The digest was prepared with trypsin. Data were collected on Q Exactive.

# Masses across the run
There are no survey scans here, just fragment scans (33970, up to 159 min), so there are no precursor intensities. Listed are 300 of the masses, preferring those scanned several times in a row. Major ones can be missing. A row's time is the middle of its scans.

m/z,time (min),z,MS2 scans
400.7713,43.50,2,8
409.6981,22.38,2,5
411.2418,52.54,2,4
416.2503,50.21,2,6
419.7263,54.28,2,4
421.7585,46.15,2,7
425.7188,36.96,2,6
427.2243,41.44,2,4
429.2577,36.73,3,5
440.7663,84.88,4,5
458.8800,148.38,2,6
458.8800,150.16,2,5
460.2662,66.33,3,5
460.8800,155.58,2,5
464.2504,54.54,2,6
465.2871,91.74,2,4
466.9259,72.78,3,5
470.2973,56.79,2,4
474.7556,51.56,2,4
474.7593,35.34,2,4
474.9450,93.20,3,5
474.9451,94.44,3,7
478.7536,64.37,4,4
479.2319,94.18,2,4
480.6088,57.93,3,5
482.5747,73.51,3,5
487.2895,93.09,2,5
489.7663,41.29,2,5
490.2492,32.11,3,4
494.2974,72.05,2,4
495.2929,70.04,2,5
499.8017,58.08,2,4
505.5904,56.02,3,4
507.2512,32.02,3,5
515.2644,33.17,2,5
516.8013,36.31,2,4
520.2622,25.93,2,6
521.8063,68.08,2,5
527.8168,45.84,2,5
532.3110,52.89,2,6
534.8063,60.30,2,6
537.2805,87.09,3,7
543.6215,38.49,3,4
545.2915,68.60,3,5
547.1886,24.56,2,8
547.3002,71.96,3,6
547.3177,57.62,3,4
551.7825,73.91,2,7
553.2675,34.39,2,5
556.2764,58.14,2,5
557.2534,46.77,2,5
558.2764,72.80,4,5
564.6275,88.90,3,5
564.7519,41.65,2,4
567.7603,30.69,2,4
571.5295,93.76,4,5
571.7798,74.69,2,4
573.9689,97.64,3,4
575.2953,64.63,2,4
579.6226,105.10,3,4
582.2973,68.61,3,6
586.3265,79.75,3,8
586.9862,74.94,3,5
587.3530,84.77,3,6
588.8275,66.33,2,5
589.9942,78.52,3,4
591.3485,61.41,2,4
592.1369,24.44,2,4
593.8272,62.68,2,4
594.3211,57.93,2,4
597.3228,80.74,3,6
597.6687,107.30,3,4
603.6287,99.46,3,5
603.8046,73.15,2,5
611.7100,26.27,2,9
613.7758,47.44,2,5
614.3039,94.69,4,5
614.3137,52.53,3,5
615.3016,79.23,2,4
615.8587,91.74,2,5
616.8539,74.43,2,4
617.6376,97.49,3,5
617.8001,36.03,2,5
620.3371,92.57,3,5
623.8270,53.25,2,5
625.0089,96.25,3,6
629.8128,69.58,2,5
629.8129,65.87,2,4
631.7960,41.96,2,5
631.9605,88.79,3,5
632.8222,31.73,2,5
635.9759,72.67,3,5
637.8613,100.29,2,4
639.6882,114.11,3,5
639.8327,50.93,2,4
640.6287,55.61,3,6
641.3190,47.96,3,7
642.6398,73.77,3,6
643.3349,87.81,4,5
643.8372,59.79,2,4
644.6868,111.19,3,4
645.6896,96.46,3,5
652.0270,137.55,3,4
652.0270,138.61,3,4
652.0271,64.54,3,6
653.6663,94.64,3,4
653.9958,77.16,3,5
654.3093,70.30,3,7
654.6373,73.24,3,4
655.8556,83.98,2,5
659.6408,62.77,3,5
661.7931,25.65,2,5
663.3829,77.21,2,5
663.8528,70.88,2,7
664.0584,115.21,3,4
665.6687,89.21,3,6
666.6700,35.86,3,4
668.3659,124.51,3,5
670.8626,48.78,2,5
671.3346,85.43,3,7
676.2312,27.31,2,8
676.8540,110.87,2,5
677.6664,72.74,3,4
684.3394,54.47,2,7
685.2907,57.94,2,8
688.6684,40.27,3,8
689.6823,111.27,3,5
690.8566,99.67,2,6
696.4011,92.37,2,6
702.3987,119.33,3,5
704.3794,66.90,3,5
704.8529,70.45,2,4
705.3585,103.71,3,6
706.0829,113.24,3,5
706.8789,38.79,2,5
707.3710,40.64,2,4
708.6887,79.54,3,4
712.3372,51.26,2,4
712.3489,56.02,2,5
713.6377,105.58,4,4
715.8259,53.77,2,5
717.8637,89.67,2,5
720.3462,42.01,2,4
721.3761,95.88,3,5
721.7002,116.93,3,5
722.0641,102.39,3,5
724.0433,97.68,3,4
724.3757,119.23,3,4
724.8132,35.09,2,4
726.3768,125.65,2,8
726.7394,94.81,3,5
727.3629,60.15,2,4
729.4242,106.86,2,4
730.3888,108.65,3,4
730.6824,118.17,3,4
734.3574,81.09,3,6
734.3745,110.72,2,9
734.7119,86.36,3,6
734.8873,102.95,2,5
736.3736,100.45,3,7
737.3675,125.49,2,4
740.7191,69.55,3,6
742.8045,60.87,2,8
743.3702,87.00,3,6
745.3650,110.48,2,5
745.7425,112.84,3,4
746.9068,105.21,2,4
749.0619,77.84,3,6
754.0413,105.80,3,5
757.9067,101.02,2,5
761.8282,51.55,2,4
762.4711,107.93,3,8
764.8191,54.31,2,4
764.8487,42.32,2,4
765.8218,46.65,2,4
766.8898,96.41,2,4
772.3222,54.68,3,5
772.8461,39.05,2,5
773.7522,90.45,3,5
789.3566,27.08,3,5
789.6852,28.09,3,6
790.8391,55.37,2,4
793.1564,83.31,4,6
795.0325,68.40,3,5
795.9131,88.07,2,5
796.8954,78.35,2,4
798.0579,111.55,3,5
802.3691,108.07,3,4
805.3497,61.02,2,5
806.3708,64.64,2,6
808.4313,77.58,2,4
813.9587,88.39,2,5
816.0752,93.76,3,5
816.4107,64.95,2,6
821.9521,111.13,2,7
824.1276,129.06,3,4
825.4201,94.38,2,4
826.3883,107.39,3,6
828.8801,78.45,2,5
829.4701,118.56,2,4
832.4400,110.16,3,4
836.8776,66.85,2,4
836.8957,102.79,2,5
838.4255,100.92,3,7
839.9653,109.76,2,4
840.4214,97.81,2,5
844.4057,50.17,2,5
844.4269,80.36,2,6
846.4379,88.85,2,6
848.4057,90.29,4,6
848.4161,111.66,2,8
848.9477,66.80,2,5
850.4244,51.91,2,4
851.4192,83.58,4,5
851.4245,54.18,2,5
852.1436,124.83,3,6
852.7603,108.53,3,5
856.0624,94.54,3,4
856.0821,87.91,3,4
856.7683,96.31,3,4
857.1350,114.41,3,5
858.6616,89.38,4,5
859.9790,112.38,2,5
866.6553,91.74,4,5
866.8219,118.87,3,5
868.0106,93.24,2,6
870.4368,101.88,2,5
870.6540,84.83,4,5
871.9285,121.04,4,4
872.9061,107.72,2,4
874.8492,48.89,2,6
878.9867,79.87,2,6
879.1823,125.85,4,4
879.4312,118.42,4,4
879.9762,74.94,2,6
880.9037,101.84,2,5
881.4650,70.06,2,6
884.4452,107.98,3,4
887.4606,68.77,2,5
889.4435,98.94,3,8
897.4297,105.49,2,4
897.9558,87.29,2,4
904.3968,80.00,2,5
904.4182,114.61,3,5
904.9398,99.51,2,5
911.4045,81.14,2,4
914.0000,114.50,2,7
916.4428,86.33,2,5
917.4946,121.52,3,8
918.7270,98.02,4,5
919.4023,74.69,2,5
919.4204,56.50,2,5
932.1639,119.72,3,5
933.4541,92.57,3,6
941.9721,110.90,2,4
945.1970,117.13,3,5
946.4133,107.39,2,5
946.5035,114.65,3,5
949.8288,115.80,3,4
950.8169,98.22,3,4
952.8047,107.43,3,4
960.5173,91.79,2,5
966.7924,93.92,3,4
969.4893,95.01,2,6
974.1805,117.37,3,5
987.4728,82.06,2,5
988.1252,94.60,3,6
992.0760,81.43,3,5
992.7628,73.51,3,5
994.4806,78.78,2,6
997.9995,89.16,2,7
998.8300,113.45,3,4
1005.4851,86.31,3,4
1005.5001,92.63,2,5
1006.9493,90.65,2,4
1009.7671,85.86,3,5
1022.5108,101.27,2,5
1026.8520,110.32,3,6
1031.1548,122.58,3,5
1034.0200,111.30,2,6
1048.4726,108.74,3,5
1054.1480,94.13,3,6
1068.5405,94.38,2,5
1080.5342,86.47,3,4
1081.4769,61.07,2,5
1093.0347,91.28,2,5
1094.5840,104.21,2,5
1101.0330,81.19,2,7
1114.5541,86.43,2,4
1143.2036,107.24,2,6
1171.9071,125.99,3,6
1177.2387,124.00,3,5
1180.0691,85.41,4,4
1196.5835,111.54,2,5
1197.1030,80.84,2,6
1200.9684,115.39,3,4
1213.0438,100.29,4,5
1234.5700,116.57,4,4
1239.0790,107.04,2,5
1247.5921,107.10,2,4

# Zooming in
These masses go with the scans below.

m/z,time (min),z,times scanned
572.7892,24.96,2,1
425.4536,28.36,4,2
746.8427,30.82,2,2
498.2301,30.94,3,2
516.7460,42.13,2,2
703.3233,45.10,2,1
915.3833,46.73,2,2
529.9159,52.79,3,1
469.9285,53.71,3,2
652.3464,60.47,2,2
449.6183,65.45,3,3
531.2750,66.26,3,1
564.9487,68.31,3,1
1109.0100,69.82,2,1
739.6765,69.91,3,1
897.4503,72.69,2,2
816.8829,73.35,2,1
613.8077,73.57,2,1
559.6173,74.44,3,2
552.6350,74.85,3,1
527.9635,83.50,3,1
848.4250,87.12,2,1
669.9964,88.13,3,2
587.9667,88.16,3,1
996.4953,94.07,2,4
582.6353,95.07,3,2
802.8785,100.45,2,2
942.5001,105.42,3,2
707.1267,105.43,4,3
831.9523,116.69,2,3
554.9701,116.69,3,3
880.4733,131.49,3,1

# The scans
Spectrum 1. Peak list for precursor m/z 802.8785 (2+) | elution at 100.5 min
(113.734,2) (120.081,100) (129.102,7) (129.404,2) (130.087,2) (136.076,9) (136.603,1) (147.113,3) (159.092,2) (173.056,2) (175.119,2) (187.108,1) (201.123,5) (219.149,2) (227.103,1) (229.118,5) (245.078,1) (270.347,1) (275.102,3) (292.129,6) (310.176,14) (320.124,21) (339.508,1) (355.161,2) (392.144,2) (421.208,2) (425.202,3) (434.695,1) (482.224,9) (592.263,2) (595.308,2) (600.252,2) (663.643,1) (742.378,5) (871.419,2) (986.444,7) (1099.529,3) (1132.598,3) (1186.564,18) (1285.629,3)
Peptide call: DGFVSLDEFLGDYK
Certainty: very strong, 99%
Peak annotations: 120.081: F immonium, 129.102: y1-H2O, 130.087: y1-NH3, 136.076: Y immonium, 147.113: y1, 173.056: b2, 187.108: internal-VS, 201.123: internal-SL, 229.118: internal-LD, 245.078: internal-DE, 292.129: a3, 310.176: y2, 320.124: b3, 392.144: internal-DEF, 425.202: y3, 482.224: y4, 595.308: y5, 742.378: y6, 871.419: y7, 986.444: y8, 1099.529: y9, 1186.564: y10, 1285.629: y11

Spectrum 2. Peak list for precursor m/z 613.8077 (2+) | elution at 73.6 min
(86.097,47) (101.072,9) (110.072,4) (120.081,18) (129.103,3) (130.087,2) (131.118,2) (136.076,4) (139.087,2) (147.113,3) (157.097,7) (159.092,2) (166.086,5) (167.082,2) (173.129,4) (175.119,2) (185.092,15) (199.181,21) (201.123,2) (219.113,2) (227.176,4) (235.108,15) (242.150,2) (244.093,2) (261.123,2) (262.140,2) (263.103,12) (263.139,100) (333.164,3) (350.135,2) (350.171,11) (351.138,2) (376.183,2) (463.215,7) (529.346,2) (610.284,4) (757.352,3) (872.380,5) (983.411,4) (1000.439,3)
Peptide call: LLQDFFSNDK
Certainty: very strong, 99%
Peak annotations: 86.097: L/I immonium, 101.072: Q immonium, 120.081: F immonium, 129.103: y1-H2O, 130.087: y1-NH3, 147.113: y1, 199.181: a2, 227.176: b2, 262.140: y2, 376.183: y3, 463.215: y4, 610.284: y5, 757.352: y6, 872.380: y7, 983.411: y8-NH3, 1000.439: y8

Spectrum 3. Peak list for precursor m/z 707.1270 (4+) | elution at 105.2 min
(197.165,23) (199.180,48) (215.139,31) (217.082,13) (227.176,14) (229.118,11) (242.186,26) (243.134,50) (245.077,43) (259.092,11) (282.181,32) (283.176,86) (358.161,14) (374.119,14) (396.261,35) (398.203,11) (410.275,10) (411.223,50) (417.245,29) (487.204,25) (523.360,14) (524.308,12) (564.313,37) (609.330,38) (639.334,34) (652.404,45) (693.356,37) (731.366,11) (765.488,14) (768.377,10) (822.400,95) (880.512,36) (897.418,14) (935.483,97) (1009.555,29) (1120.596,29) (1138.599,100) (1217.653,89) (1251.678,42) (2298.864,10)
Peptide call: KLPALELDEELIEDPGKIEEFLER
Certainty: very strong, 99%
Peak annotations: 199.180: internal-LI-CO, 215.139: internal-LE-CO, 217.082: internal-DE-CO, 227.176: internal-LI, 229.118: internal-LD, 242.186: b2, 243.134: internal-LE, 245.077: internal-DE, 259.092: internal-EE, 282.181: internal-LPA, 283.176: internal-PGK, 358.161: internal-ELD, 374.119: internal-DEE, 396.261: internal-PGKI, 398.203: internal-DPGK, 410.275: b4, 411.223: internal-PALE, 417.245: y3, 487.204: internal-ELDE, 523.360: b5, 524.308: internal-PALEL, 564.313: y4, 609.330: y10++, 639.334: internal-PALELD, 652.404: b6, 693.356: y5, 731.366: y12++, 765.488: b7, 768.377: y19+++, 822.400: y6, 880.512: b8, 935.483: y7, 1009.555: b9, 1120.596: y9, 1138.599: b10, 1217.653: y10, 1251.678: b11

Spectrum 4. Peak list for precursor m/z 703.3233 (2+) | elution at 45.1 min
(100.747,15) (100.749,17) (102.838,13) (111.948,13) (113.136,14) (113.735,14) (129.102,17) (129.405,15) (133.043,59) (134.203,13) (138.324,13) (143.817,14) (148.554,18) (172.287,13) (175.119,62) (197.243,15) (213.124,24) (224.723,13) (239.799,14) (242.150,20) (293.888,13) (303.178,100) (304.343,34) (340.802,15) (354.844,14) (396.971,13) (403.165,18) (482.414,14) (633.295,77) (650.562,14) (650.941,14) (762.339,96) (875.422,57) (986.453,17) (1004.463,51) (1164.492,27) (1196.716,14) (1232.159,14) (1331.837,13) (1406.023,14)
Peptide call: GAIC[+57.0215]ELESQDQR
Certainty: very strong, 99%
Peak annotations: 133.043: C(cam) immonium, 175.119: y1, 242.150: b3, 303.178: y2, 403.165: internal-IC[+57.0215]E, 633.295: y5, 762.339: y6, 875.422: y7, 986.453: y8-H2O, 1004.463: y8, 1164.492: y9

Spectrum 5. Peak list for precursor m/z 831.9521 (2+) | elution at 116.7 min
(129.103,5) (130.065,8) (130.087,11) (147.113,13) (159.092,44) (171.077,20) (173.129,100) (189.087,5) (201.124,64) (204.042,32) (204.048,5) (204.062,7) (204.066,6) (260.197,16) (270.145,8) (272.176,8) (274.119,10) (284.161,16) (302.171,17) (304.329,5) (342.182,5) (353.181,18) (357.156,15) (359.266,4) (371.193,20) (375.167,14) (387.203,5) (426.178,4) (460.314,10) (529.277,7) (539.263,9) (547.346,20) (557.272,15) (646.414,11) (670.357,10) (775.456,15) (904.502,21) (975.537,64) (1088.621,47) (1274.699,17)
Peptide call: SITSWLAEEVSTVIK
Certainty: very strong, 99%
Peak annotations: 129.103: y1-H2O, 130.087: y1-NH3, 147.113: y1, 159.092: W immonium, 171.077: internal-TS-H2O, 173.129: a2, 189.087: internal-TS, 201.124: b2, 260.197: y2, 274.119: internal-SW, 284.161: b3-H2O, 302.171: b3, 357.156: internal-TSW-H2O, 359.266: y3, 371.193: b4-H2O, 375.167: internal-TSW, 387.203: internal-SWL, 460.314: y4, 547.346: y5, 557.272: b5-H2O, 646.414: y6, 670.357: b6-H2O, 775.456: y7, 904.502: y8, 975.537: y9, 1088.621: y10, 1274.699: y11

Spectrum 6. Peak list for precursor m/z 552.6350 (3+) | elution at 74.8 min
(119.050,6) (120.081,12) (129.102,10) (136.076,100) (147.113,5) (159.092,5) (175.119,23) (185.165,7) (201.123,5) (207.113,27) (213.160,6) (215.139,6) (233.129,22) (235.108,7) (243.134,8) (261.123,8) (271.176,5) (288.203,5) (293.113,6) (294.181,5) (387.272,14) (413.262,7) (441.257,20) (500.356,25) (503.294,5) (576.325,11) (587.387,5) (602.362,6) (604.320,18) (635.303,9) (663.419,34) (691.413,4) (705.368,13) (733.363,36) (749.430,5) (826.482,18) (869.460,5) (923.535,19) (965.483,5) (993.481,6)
Peptide call: RNGIYEPYYLVIR
Certainty: very strong, 99%
Peak annotations: 136.076: Y immonium, 175.119: y1, 185.165: internal-LV-CO, 213.160: internal-LV, 233.129: internal-PY-CO, 261.123: internal-PY, 271.176: y2-NH3, 288.203: y2, 293.113: internal-YE, 387.272: y3, 413.262: a4, 441.257: b4, 500.356: y4, 576.325: a5, 604.320: b5, 663.419: y5, 705.368: a6, 733.363: b6, 826.482: y6, 923.535: y7, 965.483: a8, 993.481: b8

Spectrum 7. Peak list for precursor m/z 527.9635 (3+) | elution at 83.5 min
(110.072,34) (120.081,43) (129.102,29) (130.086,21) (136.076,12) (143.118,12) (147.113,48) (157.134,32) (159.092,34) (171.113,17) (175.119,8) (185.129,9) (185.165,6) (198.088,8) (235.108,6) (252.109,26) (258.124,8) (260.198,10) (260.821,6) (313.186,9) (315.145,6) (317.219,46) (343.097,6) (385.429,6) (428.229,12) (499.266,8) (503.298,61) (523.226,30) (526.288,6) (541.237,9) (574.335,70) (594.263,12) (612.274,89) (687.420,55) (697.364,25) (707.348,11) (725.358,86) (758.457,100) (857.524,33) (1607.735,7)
Peptide call: HNTTSALVALAWGIK
Certainty: very strong, 99%
Peak annotations: 110.072: H immonium, 129.102: y1-H2O, 130.086: y1-NH3, 143.118: internal-VA-CO, 147.113: y1, 157.134: internal-AL-CO, 159.092: W immonium, 171.113: internal-VA, 185.129: internal-AL, 252.109: b2, 258.124: internal-AW, 260.198: y2, 315.145: internal-AWG, 317.219: y3, 428.229: internal-LAWG, 503.298: y4, 523.226: b5-H2O, 541.237: b5, 574.335: y5, 594.263: b6-H2O, 612.274: b6, 687.420: y6, 697.364: a7, 707.348: b7-H2O, 725.358: b7, 758.457: y7, 857.524: y8

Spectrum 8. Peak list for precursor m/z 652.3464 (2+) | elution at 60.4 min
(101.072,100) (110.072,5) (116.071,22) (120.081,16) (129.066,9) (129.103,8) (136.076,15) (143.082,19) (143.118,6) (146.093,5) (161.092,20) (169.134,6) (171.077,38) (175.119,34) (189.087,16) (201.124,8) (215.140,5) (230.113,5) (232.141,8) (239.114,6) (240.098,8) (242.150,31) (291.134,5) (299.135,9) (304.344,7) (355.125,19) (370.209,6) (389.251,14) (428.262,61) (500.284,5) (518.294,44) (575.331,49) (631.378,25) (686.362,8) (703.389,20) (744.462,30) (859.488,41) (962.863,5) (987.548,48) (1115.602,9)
Peptide call: STQQDLIETIR
Certainty: very strong, 99%
Peak annotations: 101.072: Q immonium, 161.092: a2, 171.077: b2-H2O, 175.119: y1, 189.087: b2, 215.140: internal-TI, 230.113: internal-TQ, 299.135: b3-H2O, 389.251: y3, 500.284: y4-H2O, 518.294: y4, 631.378: y5, 744.462: y6, 859.488: y7, 987.548: y8, 1115.602: y9

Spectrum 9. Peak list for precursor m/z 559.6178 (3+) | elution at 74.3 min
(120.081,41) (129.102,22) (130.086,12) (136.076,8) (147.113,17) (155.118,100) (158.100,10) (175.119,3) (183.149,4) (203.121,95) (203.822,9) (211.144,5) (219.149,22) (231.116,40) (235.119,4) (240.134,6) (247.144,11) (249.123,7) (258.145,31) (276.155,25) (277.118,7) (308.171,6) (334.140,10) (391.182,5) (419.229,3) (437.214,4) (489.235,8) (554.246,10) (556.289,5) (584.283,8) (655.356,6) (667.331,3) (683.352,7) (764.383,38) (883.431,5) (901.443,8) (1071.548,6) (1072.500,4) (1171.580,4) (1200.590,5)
Peptide call: VMVFEGLHPIYDEK
Certainty: very strong, 99%
Peak annotations: 120.081: F immonium, 129.102: y1-H2O, 130.086: y1-NH3, 136.076: Y immonium, 147.113: y1, 183.149: internal-PI-CO, 203.121: a2, 211.144: internal-PI, 219.149: internal-VF-CO, 231.116: b2, 235.119: internal-HP, 247.144: internal-VF, 249.123: internal-FE-CO, 258.145: y2-H2O, 276.155: y2, 277.118: internal-FE, 308.171: internal-GLH, 334.140: internal-FEG, 391.182: y3, 437.214: internal-EGLH, 489.235: internal-PIYD, 554.246: y4, 667.331: y5, 764.383: y6, 883.431: y7-H2O, 901.443: y7, 1071.548: y9, 1200.590: y10

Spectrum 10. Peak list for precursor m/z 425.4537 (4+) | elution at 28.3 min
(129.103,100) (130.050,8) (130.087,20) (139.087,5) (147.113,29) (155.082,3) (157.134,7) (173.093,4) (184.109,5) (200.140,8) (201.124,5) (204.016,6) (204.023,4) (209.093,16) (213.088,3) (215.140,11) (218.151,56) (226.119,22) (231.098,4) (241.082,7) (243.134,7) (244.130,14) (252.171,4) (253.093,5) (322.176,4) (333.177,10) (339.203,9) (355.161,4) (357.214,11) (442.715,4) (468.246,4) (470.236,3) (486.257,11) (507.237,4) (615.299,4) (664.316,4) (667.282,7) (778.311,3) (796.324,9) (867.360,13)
Peptide call: DKIEEAEEREHDAK
Certainty: very strong, 99%
Peak annotations: 129.103: y1-H2O, 130.087: y1-NH3, 147.113: y1, 200.140: y2-H2O, 201.124: y2-NH3, 215.140: internal-IE-CO, 218.151: y2, 226.119: b2-H2O, 243.134: internal-IE, 244.130: b2, 253.093: internal-HD, 333.177: y3, 339.203: b3-H2O, 357.214: b3, 442.715: y7++, 468.246: b4-H2O, 470.236: y4, 486.257: b4, 507.237: y8++, 615.299: b5

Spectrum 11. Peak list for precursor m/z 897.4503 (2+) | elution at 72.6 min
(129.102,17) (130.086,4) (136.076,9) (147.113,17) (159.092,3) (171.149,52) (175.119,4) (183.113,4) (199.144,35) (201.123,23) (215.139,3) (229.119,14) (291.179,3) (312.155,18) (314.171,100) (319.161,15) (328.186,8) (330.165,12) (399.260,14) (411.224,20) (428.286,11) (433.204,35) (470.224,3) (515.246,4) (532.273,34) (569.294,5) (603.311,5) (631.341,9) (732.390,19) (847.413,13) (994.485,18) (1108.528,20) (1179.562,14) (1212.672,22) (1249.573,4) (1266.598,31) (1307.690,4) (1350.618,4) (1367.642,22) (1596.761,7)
Peptide call: VVDLTSANFDTVVNGDK
Certainty: very strong, 99%
Peak annotations: 129.102: y1-H2O, 130.086: y1-NH3, 147.113: y1, 171.149: a2, 183.113: internal-TV-H2O, 199.144: b2, 201.123: internal-TV, 215.139: internal-LT, 229.119: internal-DL, 312.155: internal-DLT-H2O, 314.171: b3, 319.161: y3, 328.186: internal-VDL, 330.165: internal-DLT, 433.204: y4, 515.246: y5-NH3, 532.273: y5, 631.341: y6, 732.390: y7, 847.413: y8, 994.485: y9, 1108.528: y10, 1179.562: y11, 1249.573: y12-NH3, 1266.598: y12, 1350.618: y13-NH3, 1367.642: y13

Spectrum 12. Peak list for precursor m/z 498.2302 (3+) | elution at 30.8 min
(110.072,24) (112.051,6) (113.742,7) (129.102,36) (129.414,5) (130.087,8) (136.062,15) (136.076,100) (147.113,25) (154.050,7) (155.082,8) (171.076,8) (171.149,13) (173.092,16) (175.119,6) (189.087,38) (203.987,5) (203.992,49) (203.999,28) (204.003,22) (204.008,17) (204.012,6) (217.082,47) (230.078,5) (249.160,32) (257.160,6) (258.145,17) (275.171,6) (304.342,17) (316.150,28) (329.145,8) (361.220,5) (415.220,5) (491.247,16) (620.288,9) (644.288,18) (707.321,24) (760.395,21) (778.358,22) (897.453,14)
Peptide call: SEVVNDATSEGEQK
Certainty: very strong, 99%
Peak annotations: 129.102: y1-H2O, 130.087: y1-NH3, 147.113: y1, 189.087: a2, 217.082: b2, 257.160: y2-H2O, 258.145: y2-NH3, 275.171: y2, 316.150: b3, 329.145: internal-VND, 415.220: b4, 644.288: b6, 778.358: y7

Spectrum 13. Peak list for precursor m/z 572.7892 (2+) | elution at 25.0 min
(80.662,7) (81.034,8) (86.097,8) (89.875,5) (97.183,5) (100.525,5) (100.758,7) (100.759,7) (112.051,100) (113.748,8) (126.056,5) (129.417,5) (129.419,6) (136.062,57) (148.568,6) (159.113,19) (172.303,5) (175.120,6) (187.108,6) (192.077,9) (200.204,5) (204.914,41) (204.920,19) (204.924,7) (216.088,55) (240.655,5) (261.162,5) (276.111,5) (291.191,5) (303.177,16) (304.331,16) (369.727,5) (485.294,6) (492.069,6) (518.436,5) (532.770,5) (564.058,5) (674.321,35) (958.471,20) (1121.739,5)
Peptide call: VSGGGINQEAGR
Certainty: strong, 90%
Peak annotations: 86.097: L/I immonium, 159.113: a2, 175.120: y1, 187.108: b2, 303.177: y3, 674.321: y6, 958.471: y10

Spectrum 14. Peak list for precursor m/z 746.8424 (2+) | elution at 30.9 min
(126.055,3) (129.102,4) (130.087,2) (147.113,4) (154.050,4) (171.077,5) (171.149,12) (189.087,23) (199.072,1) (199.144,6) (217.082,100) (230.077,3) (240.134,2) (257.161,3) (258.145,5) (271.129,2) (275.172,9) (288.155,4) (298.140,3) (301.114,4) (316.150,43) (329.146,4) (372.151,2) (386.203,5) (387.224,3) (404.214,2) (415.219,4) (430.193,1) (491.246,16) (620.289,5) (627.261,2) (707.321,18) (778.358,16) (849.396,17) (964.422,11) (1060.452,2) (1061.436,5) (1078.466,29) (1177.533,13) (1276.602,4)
Same neutral mass as scan 12, in a different charge state and at about the same time. The peaks in common include scan 12's b2, b3, b4, y1, y2 and y7.
Peptide call: SEVVNDATSEGEQK
Certainty: very strong, 99%
Peak annotations: 129.102: y1-H2O, 130.087: y1-NH3, 147.113: y1, 171.149: internal-VV-CO, 189.087: a2, 199.072: b2-H2O, 199.144: internal-VV, 217.082: b2, 230.077: internal-ND, 257.161: y2-H2O, 258.145: y2-NH3, 275.172: y2, 288.155: a3, 298.140: b3-H2O, 301.114: internal-NDA, 316.150: b3, 329.146: internal-VND, 386.203: y3-H2O, 387.224: a4, 404.214: y3, 415.219: b4, 627.261: b6-NH3, 778.358: y7, 849.396: y8, 964.422: y9, 1060.452: y10-H2O, 1061.436: y10-NH3, 1078.466: y10, 1177.533: y11, 1276.602: y12

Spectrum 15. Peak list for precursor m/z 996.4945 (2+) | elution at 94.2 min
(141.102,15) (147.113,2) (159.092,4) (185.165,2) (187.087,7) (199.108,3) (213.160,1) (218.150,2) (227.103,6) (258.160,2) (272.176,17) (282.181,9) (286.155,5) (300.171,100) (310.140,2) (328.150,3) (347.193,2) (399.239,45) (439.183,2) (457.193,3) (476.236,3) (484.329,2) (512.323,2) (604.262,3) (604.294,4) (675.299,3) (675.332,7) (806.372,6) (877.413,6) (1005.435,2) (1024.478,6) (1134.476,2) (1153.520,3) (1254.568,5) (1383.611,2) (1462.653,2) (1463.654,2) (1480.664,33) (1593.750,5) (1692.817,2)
Peptide call: LWVLPETEFAMAQEEAK
Certainty: very strong, 99%
Peak annotations: 147.113: y1, 159.092: W immonium, 185.165: internal-VL-CO, 199.108: internal-PE-CO, 213.160: internal-VL, 218.150: y2, 227.103: internal-PE, 258.160: internal-WV-CO, 272.176: a2, 286.155: internal-WV, 300.171: b2, 310.140: internal-PET-H2O, 328.150: internal-PET, 347.193: y3, 399.239: b3, 457.193: internal-PETE, 476.236: y4, 484.329: a4, 512.323: b4, 604.262: internal-PETEF, 604.294: y5, 675.299: internal-PETEFA, 675.332: y6, 806.372: y7, 877.413: y8, 1024.478: y9, 1153.520: y10, 1254.568: y11, 1383.611: y12, 1462.653: y13-H2O, 1463.654: y13-H2O isotope, 1480.664: y13, 1593.750: y14, 1692.817: y15

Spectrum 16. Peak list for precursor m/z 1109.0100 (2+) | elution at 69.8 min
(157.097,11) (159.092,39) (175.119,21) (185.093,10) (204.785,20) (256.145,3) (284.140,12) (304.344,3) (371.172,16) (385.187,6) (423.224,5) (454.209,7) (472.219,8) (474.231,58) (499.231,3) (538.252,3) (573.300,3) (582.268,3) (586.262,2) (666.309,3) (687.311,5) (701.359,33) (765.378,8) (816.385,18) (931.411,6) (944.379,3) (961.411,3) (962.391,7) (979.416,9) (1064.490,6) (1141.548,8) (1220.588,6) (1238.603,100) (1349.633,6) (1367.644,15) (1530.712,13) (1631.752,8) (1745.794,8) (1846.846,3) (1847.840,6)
Peptide call: SPWTNTYEPPLDDGAVPSDR
Certainty: very strong, 99%
Peak annotations: 157.097: a2, 159.092: W immonium, 175.119: y1, 185.093: b2, 256.145: internal-PW-CO, 284.140: internal-PW, 371.172: b3, 385.187: internal-PWT, 423.224: internal-PPLD, 454.209: b4-H2O, 472.219: b4, 474.231: y4, 499.231: internal-PWTN, 538.252: internal-PPLDD, 573.300: y5, 586.262: b5, 687.311: b6, 701.359: y7, 816.385: y8, 931.411: y9, 961.411: b8-H2O, 962.391: b8-NH3, 979.416: b8, 1141.548: y11, 1220.588: y12-H2O, 1238.603: y12, 1349.633: y13-H2O, 1367.644: y13, 1530.712: y14, 1631.752: y15, 1745.794: y16, 1846.846: y17, 1847.840: y17 isotope

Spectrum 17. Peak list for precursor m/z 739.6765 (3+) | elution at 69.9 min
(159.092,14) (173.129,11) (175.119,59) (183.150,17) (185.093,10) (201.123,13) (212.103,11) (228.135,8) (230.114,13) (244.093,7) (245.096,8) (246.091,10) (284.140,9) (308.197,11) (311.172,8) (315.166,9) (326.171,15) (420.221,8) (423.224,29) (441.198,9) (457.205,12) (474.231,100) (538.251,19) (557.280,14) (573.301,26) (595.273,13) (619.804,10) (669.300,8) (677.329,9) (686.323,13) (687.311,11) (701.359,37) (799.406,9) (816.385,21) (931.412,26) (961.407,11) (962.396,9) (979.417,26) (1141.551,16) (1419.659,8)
Same neutral mass as scan 16, at another charge and at about the same time. The peaks in common include that scan's b8, y1, y4, y5, y7, y8, y9 and y11.
Peptide call: SPWTNTYEPPLDDGAVPSDR
Certainty: very strong, 99%
Peak annotations: 159.092: W immonium, 175.119: y1, 185.093: b2, 228.135: internal-GAV, 244.093: internal-DGA, 284.140: internal-PW, 308.197: internal-PPL, 326.171: internal-PLD, 423.224: internal-PPLD, 441.198: internal-PLDD, 457.205: y4-NH3, 474.231: y4, 538.251: internal-PPLDD, 573.301: y5, 595.273: internal-PPLDDG, 619.804: y12++, 669.300: b6-H2O, 687.311: b6, 701.359: y7, 816.385: y8, 931.412: y9, 961.407: b8-H2O, 962.396: b8-NH3, 979.417: b8, 1141.551: y11

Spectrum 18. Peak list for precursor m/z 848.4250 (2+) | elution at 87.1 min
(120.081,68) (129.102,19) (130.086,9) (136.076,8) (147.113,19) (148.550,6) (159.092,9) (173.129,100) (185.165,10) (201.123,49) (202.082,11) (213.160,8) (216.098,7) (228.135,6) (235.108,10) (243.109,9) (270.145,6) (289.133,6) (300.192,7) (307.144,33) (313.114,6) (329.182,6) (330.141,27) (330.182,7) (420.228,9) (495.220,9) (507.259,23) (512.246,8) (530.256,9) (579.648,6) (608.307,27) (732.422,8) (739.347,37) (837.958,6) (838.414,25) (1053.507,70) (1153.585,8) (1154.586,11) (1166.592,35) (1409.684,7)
Peptide call: SISNQISQVMTSLC[+57.0215]K
Certainty: very strong, 99%
Peak annotations: 129.102: y1-H2O, 130.086: y1-NH3, 147.113: y1, 173.129: a2, 201.123: b2, 202.082: internal-SN, 216.098: internal-SQ, 228.135: internal-QV, 243.109: internal-NQ, 270.145: b3-H2O, 289.133: y2-H2O, 307.144: y2, 329.182: internal-QIS, 330.141: internal-SNQ, 420.228: y3, 507.259: y4, 512.246: b5-H2O, 530.256: b5, 608.307: y5, 739.347: y6, 838.414: y7, 1053.507: y9, 1166.592: y10

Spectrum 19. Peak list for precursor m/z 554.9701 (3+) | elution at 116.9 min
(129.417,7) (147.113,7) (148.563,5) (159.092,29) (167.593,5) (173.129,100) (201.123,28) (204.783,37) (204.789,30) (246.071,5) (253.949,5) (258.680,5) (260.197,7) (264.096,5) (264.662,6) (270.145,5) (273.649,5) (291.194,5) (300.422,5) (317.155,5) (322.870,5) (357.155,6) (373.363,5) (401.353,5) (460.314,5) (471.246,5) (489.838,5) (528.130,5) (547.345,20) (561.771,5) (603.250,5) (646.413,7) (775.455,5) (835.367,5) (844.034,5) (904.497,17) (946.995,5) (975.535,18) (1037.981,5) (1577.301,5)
Same neutral mass as scan 5, at another charge and at about the same time. Recurring here: that scan's y1, y2, y4, y5, y6, y7, y8 and y9.
Peptide call: SITSWLAEEVSTVIK
Certainty: very strong, 99%
Peak annotations: 147.113: y1, 159.092: W immonium, 173.129: a2, 201.123: b2, 260.197: y2, 460.314: y4, 547.345: y5, 646.413: y6, 775.455: y7, 904.497: y8, 975.535: y9

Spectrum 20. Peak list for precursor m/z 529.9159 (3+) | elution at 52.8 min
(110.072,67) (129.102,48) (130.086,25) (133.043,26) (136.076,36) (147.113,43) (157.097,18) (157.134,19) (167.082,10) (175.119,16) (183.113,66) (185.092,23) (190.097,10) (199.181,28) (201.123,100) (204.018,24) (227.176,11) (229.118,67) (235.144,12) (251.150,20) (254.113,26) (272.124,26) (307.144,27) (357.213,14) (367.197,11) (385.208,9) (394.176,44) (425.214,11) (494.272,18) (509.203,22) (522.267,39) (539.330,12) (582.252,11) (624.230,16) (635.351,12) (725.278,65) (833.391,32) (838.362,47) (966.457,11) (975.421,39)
Peptide call: IDPSSLHLTDDSC[+57.0215]K
Certainty: very strong, 99%
Peak annotations: 110.072: H immonium, 129.102: y1-H2O, 130.086: y1-NH3, 133.043: C(cam) immonium, 147.113: y1, 157.097: internal-PS-CO, 167.082: internal-PS-H2O, 185.092: internal-PS, 201.123: a2, 229.118: b2, 251.150: internal-LH, 254.113: internal-PSS-H2O, 272.124: internal-PSS, 307.144: y2, 385.208: internal-PSSL, 394.176: y3, 425.214: internal-SSLH, 509.203: y4, 522.267: internal-PSSLH, 624.230: y5, 635.351: internal-PSSLHL, 725.278: y6, 838.362: y7, 975.421: y8

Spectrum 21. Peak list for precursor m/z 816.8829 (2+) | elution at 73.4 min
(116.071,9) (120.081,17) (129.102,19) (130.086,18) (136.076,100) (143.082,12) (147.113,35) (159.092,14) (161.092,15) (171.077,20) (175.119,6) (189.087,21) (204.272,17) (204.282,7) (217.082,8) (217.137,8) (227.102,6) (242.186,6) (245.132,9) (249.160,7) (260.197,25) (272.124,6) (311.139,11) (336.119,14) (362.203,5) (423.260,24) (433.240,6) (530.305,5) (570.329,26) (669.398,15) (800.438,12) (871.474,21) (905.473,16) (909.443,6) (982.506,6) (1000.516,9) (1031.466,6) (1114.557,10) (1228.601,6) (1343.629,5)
Peptide call: TSTDNNEAMVFYLK
Certainty: very strong, 99%
Peak annotations: 120.081: F immonium, 129.102: y1-H2O, 130.086: y1-NH3, 136.076: Y immonium, 147.113: y1, 161.092: a2, 171.077: b2-H2O, 189.087: b2, 217.082: internal-TD, 242.186: y2-H2O, 260.197: y2, 272.124: b3-H2O, 311.139: internal-FY, 423.260: y3, 570.329: y4, 669.398: y5, 800.438: y6, 871.474: y7, 982.506: y8-H2O, 1000.516: y8, 1114.557: y9, 1228.601: y10, 1343.629: y11
Probable second peptide in the scan: DGYIDYPEFVASQK [z=2] - 336.119: b3, 362.203: y3, 433.240: y4, 905.473: y8

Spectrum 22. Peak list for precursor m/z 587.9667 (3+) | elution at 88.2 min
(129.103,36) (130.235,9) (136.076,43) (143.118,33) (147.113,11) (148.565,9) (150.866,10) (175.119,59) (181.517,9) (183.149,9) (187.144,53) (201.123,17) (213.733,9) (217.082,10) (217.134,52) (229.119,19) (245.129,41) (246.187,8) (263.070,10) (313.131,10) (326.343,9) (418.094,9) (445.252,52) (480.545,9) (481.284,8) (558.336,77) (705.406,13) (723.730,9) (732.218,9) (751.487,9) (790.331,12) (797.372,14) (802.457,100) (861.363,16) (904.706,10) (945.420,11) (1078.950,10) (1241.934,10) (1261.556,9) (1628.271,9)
Peptide call: AVDM[+15.9949]ELDAVPFLGNVR
Certainty: strong, 90%
Peak annotations: 143.118: a2, 175.119: y1, 201.123: internal-LD-CO, 217.134: internal-PF-CO, 229.119: internal-LD, 245.129: internal-PF, 263.070: internal-DM[+15.9949], 445.252: y4, 558.336: y5, 705.406: y6, 790.331: b7, 797.372: b8-CH4SO, 802.457: y7, 861.363: b8

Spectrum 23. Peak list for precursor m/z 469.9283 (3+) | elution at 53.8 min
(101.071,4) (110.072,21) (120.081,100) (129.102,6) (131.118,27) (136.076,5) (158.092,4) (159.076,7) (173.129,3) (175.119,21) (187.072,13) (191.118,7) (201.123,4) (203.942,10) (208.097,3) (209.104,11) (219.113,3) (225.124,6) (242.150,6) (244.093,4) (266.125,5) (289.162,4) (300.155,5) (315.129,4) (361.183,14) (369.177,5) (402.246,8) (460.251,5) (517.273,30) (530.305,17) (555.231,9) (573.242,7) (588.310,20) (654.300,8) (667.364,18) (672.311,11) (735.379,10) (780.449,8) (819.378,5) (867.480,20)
Peptide call: LQDALSLHQLNR
Certainty: very strong, 99%
Peak annotations: 101.071: Q immonium, 110.072: H immonium, 158.092: y1-NH3, 175.119: y1, 225.124: b2-NH3, 242.150: b2, 289.162: y2, 300.155: internal-DAL, 315.129: internal-QDA, 402.246: y3, 530.305: y4, 667.364: y5, 780.449: y6, 867.480: y7

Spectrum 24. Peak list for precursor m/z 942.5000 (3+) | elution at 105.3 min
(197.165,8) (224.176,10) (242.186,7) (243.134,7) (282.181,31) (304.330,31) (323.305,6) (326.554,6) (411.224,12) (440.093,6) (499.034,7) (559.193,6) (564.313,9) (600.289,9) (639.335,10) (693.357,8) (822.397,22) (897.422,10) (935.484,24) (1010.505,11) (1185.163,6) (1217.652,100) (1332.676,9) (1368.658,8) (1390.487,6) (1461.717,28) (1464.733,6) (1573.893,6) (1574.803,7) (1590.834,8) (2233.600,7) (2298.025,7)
Same neutral mass as scan 3, in a different charge state and at about the same time. Recurring here: scan 3's b2, y4, y5, y6, y7 and y10.
Peptide call: KLPALELDEELIEDPGKIEEFLER
Certainty: strong, 90%
Peak annotations: 224.176: b2-H2O, 242.186: b2, 243.134: internal-LE, 282.181: internal-LPA, 411.224: internal-PALE, 564.313: y4, 639.335: internal-PALELD, 693.357: y5, 822.397: y6, 935.484: y7, 1217.652: y10, 1332.676: y11, 1461.717: y12, 1574.803: y13, 1590.834: b14-H2O

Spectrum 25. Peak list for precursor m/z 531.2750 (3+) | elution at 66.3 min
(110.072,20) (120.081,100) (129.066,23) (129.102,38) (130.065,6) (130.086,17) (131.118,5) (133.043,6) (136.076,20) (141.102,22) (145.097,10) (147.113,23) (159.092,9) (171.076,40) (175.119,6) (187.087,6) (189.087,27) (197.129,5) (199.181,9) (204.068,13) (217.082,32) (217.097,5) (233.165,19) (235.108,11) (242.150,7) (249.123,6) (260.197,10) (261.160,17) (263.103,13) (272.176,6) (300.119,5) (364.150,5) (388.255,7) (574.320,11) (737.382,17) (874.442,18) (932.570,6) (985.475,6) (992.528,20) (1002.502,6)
Peptide call: TDFLIQHYGEGALK
Certainty: very strong, 99%
Peak annotations: 110.072: H immonium, 120.081: F immonium, 129.066: internal-GA, 129.102: y1-H2O, 130.086: y1-NH3, 136.076: Y immonium, 147.113: y1, 189.087: a2, 217.082: b2, 233.165: internal-FL-CO, 235.108: internal-DF-CO, 242.150: internal-IQ, 260.197: y2, 261.160: internal-FL, 263.103: internal-DF, 364.150: b3, 388.255: y4, 574.320: y6, 737.382: y7, 874.442: y8, 985.475: y9-NH3, 1002.502: y9

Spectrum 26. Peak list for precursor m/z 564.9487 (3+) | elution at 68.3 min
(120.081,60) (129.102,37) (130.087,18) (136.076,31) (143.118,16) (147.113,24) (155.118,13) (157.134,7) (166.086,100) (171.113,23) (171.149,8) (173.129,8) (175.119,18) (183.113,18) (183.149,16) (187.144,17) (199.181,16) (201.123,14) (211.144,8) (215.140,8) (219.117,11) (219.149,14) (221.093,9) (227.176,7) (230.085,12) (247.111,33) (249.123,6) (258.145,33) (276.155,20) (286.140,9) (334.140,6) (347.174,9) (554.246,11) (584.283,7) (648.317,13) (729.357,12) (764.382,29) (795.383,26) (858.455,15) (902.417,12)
Against scan 9, this peptide measures about 15.99 Da heavier. Recurring here: scan 9's y1, y2, y4 and y6. Moved by the same mass: that scan's b2 to 247.111.
Peptide call: VM[+15.9949]VFEGLHPIYDEK
Certainty: strong, 90%
Peak annotations: 120.081: F immonium, 129.102: y1-H2O, 130.087: y1-NH3, 136.076: Y immonium, 147.113: y1, 183.113: b2-CH4SO, 219.117: a2, 247.111: b2, 258.145: y2-H2O, 276.155: y2, 334.140: internal-FEG, 554.246: y4, 764.382: y6

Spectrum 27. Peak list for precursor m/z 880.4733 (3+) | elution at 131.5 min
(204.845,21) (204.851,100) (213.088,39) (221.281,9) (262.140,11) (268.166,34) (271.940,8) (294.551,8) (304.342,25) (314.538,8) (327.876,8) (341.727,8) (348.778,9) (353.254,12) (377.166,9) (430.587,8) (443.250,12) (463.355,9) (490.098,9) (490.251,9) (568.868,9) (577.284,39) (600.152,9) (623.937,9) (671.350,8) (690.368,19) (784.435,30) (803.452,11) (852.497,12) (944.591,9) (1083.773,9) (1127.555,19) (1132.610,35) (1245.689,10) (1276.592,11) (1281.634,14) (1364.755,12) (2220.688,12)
Peptide call: KVEGWALPDMPGLITDILISLDDK
Certainty: very strong, 99%
Peak annotations: 262.140: y2, 268.166: internal-PGL, 377.166: y3, 443.250: internal-LITD, 490.251: y4, 577.284: y5, 671.350: b6, 690.368: y6, 784.435: b7, 803.452: y7, 1127.555: b10, 1132.610: y10, 1245.689: y11, 1281.634: b12

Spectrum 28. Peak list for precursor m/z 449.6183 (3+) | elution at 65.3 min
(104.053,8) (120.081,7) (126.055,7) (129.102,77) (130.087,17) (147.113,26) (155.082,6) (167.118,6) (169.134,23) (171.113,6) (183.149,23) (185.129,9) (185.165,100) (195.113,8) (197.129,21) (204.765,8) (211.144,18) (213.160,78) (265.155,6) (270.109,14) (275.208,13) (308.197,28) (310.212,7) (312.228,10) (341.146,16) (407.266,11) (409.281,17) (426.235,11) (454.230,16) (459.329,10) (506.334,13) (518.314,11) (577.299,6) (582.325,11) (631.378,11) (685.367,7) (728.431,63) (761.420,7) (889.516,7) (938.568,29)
Peptide call: IVVPPLPGDALKK
Certainty: very strong, 99%
Peak annotations: 129.102: y1-H2O, 130.087: y1-NH3, 147.113: y1, 155.082: internal-PG, 167.118: internal-PP-CO, 169.134: internal-VP-CO, 183.149: internal-PL-CO, 185.129: internal-AL, 185.165: a2, 195.113: internal-PP, 197.129: internal-VP, 211.144: internal-PL, 213.160: b2, 270.109: internal-PGD, 275.208: y2, 308.197: internal-PPL, 312.228: b3, 341.146: internal-PGDA, 407.266: internal-VPPL, 409.281: b4, 454.230: internal-PGDAL, 459.329: y4, 506.334: b5, 518.314: y10++, 577.299: internal-PPLPGD, 582.325: internal-PGDALK, 631.378: y6, 728.431: y7, 938.568: y9

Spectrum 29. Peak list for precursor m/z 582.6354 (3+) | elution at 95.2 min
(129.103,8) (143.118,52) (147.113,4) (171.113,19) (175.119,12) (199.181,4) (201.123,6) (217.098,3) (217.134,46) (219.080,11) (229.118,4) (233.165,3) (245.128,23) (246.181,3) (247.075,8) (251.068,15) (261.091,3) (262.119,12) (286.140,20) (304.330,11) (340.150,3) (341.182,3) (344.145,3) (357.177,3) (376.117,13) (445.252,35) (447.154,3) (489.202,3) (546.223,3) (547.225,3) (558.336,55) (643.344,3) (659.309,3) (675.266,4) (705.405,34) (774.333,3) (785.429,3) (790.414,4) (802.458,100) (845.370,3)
Compared with scan 22, the neutral mass is about 15.99 Da lighter. Recurring here: that scan's y1, y4, y5, y6 and y7. Moved by the same mass: that scan's b7 to 774.333, b8 to 845.370.
Peptide call: AVDMELDAVPFLGNVR
Certainty: very strong, 99%
Peak annotations: 143.118: a2, 171.113: b2, 175.119: y1, 201.123: internal-LD-CO, 217.134: internal-PF-CO, 219.080: internal-DM-CO, 229.118: internal-LD, 245.128: internal-PF, 247.075: internal-DM, 261.091: internal-ME, 286.140: b3, 376.117: internal-DME, 445.252: y4, 489.202: internal-DMEL, 546.223: b5, 558.336: y5, 659.309: b6, 705.405: y6, 774.333: b7, 785.429: y7-NH3, 802.458: y7, 845.370: b8

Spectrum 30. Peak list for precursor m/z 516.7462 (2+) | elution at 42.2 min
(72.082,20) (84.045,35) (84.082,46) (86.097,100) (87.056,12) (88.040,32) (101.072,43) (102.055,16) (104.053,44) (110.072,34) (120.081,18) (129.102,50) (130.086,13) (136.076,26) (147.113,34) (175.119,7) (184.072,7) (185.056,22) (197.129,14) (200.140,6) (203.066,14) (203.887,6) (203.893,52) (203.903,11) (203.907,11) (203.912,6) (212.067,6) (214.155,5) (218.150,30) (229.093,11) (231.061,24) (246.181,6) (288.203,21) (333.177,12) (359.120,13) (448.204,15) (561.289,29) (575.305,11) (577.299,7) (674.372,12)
Peptide call: DDQILDDAK
Certainty: very strong, 99%
Peak annotations: 84.045: Q-NH3 immonium, 84.082: K-NH3 immonium, 86.097: L/I immonium, 88.040: a1, 101.072: Q immonium, 129.102: y1-H2O, 130.086: y1-NH3, 147.113: y1, 200.140: y2-H2O, 203.066: a2, 218.150: y2, 231.061: b2, 333.177: y3, 359.120: b3, 448.204: y4, 561.289: y5, 674.372: y6

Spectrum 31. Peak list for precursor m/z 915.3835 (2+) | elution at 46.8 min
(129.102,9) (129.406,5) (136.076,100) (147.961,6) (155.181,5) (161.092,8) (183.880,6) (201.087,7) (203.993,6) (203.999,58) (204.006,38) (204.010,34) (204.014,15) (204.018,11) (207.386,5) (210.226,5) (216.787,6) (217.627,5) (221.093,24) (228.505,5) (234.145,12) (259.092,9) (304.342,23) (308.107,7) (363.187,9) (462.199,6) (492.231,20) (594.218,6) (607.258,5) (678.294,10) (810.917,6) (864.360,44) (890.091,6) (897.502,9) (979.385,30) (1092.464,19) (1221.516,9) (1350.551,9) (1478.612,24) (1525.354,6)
Peptide call: STYGAEELDGEADEESK
Certainty: very strong, 99%
Peak annotations: 129.102: y1-H2O, 136.076: Y immonium, 161.092: a2, 201.087: internal-AE, 221.093: internal-YG, 234.145: y2, 259.092: internal-EE, 363.187: y3, 462.199: b5-H2O, 492.231: y4, 607.258: y5, 678.294: y6, 864.360: y8, 979.385: y9, 1092.464: y10, 1221.516: y11, 1350.551: y12, 1478.612: y14

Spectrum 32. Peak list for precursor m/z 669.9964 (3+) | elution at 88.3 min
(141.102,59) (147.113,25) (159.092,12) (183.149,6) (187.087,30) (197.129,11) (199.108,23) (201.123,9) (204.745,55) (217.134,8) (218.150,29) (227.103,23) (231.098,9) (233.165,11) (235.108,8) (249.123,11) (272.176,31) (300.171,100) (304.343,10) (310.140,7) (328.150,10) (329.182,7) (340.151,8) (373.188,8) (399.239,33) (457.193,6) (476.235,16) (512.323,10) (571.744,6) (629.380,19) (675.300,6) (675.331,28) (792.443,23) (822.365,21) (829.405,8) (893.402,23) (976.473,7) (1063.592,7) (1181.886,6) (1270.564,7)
Relative to scan 15, this peptide measures about 15.99 Da heavier. Shared peaks include scan 15's b2, b3, b4, y1, y2, y4 and y6. Moved by the same mass: scan 15's y7 to 822.365, y8 to 893.402, y11 to 1270.564.
Peptide call: LWVLPETEFAM[+15.9949]AQEEAK
Certainty: very strong, 99%
Peak annotations: 147.113: y1, 159.092: W immonium, 199.108: internal-PE-CO, 201.123: y2-NH3, 218.150: y2, 227.103: internal-PE, 231.098: internal-ET, 272.176: a2, 300.171: b2, 310.140: internal-PET-H2O, 328.150: internal-PET, 329.182: y3-H2O, 399.239: b3, 457.193: internal-PETE, 476.235: y4, 512.323: b4, 675.300: internal-PETEFA, 675.331: y6, 822.365: y7, 829.405: y8-CH4SO, 893.402: y8, 976.473: y9-CH4SO, 1270.564: y11

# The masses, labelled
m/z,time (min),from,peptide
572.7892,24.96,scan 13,VSGGGINQEAGR
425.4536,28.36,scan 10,DKIEEAEEREHDAK
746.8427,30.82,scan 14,SEVVNDATSEGEQK
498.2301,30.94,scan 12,SEVVNDATSEGEQK
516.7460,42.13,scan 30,DDQILDDAK
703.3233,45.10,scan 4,GAIC[+57.0215]ELESQDQR
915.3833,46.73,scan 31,STYGAEELDGEADEESK
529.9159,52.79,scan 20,IDPSSLHLTDDSC[+57.0215]K
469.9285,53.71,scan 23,LQDALSLHQLNR
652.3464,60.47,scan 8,STQQDLIETIR
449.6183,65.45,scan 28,IVVPPLPGDALKK
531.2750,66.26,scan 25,TDFLIQHYGEGALK
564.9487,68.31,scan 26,VM[+15.9949]VFEGLHPIYDEK
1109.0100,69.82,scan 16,SPWTNTYEPPLDDGAVPSDR
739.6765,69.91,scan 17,SPWTNTYEPPLDDGAVPSDR
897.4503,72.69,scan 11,VVDLTSANFDTVVNGDK
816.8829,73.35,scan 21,TSTDNNEAMVFYLK
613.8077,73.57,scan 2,LLQDFFSNDK
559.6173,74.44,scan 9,VMVFEGLHPIYDEK
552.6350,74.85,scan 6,RNGIYEPYYLVIR
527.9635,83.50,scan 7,HNTTSALVALAWGIK
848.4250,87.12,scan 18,SISNQISQVMTSLC[+57.0215]K
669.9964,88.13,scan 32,LWVLPETEFAM[+15.9949]AQEEAK
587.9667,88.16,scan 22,AVDM[+15.9949]ELDAVPFLGNVR
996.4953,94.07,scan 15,LWVLPETEFAMAQEEAK
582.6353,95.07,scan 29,AVDMELDAVPFLGNVR
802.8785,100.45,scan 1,DGFVSLDEFLGDYK
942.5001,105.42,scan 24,KLPALELDEELIEDPGKIEEFLER
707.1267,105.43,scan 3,KLPALELDEELIEDPGKIEEFLER
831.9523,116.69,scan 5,SITSWLAEEVSTVIK
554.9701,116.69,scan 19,SITSWLAEEVSTVIK
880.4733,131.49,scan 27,KVEGWALPDMPGLITDILISLDDK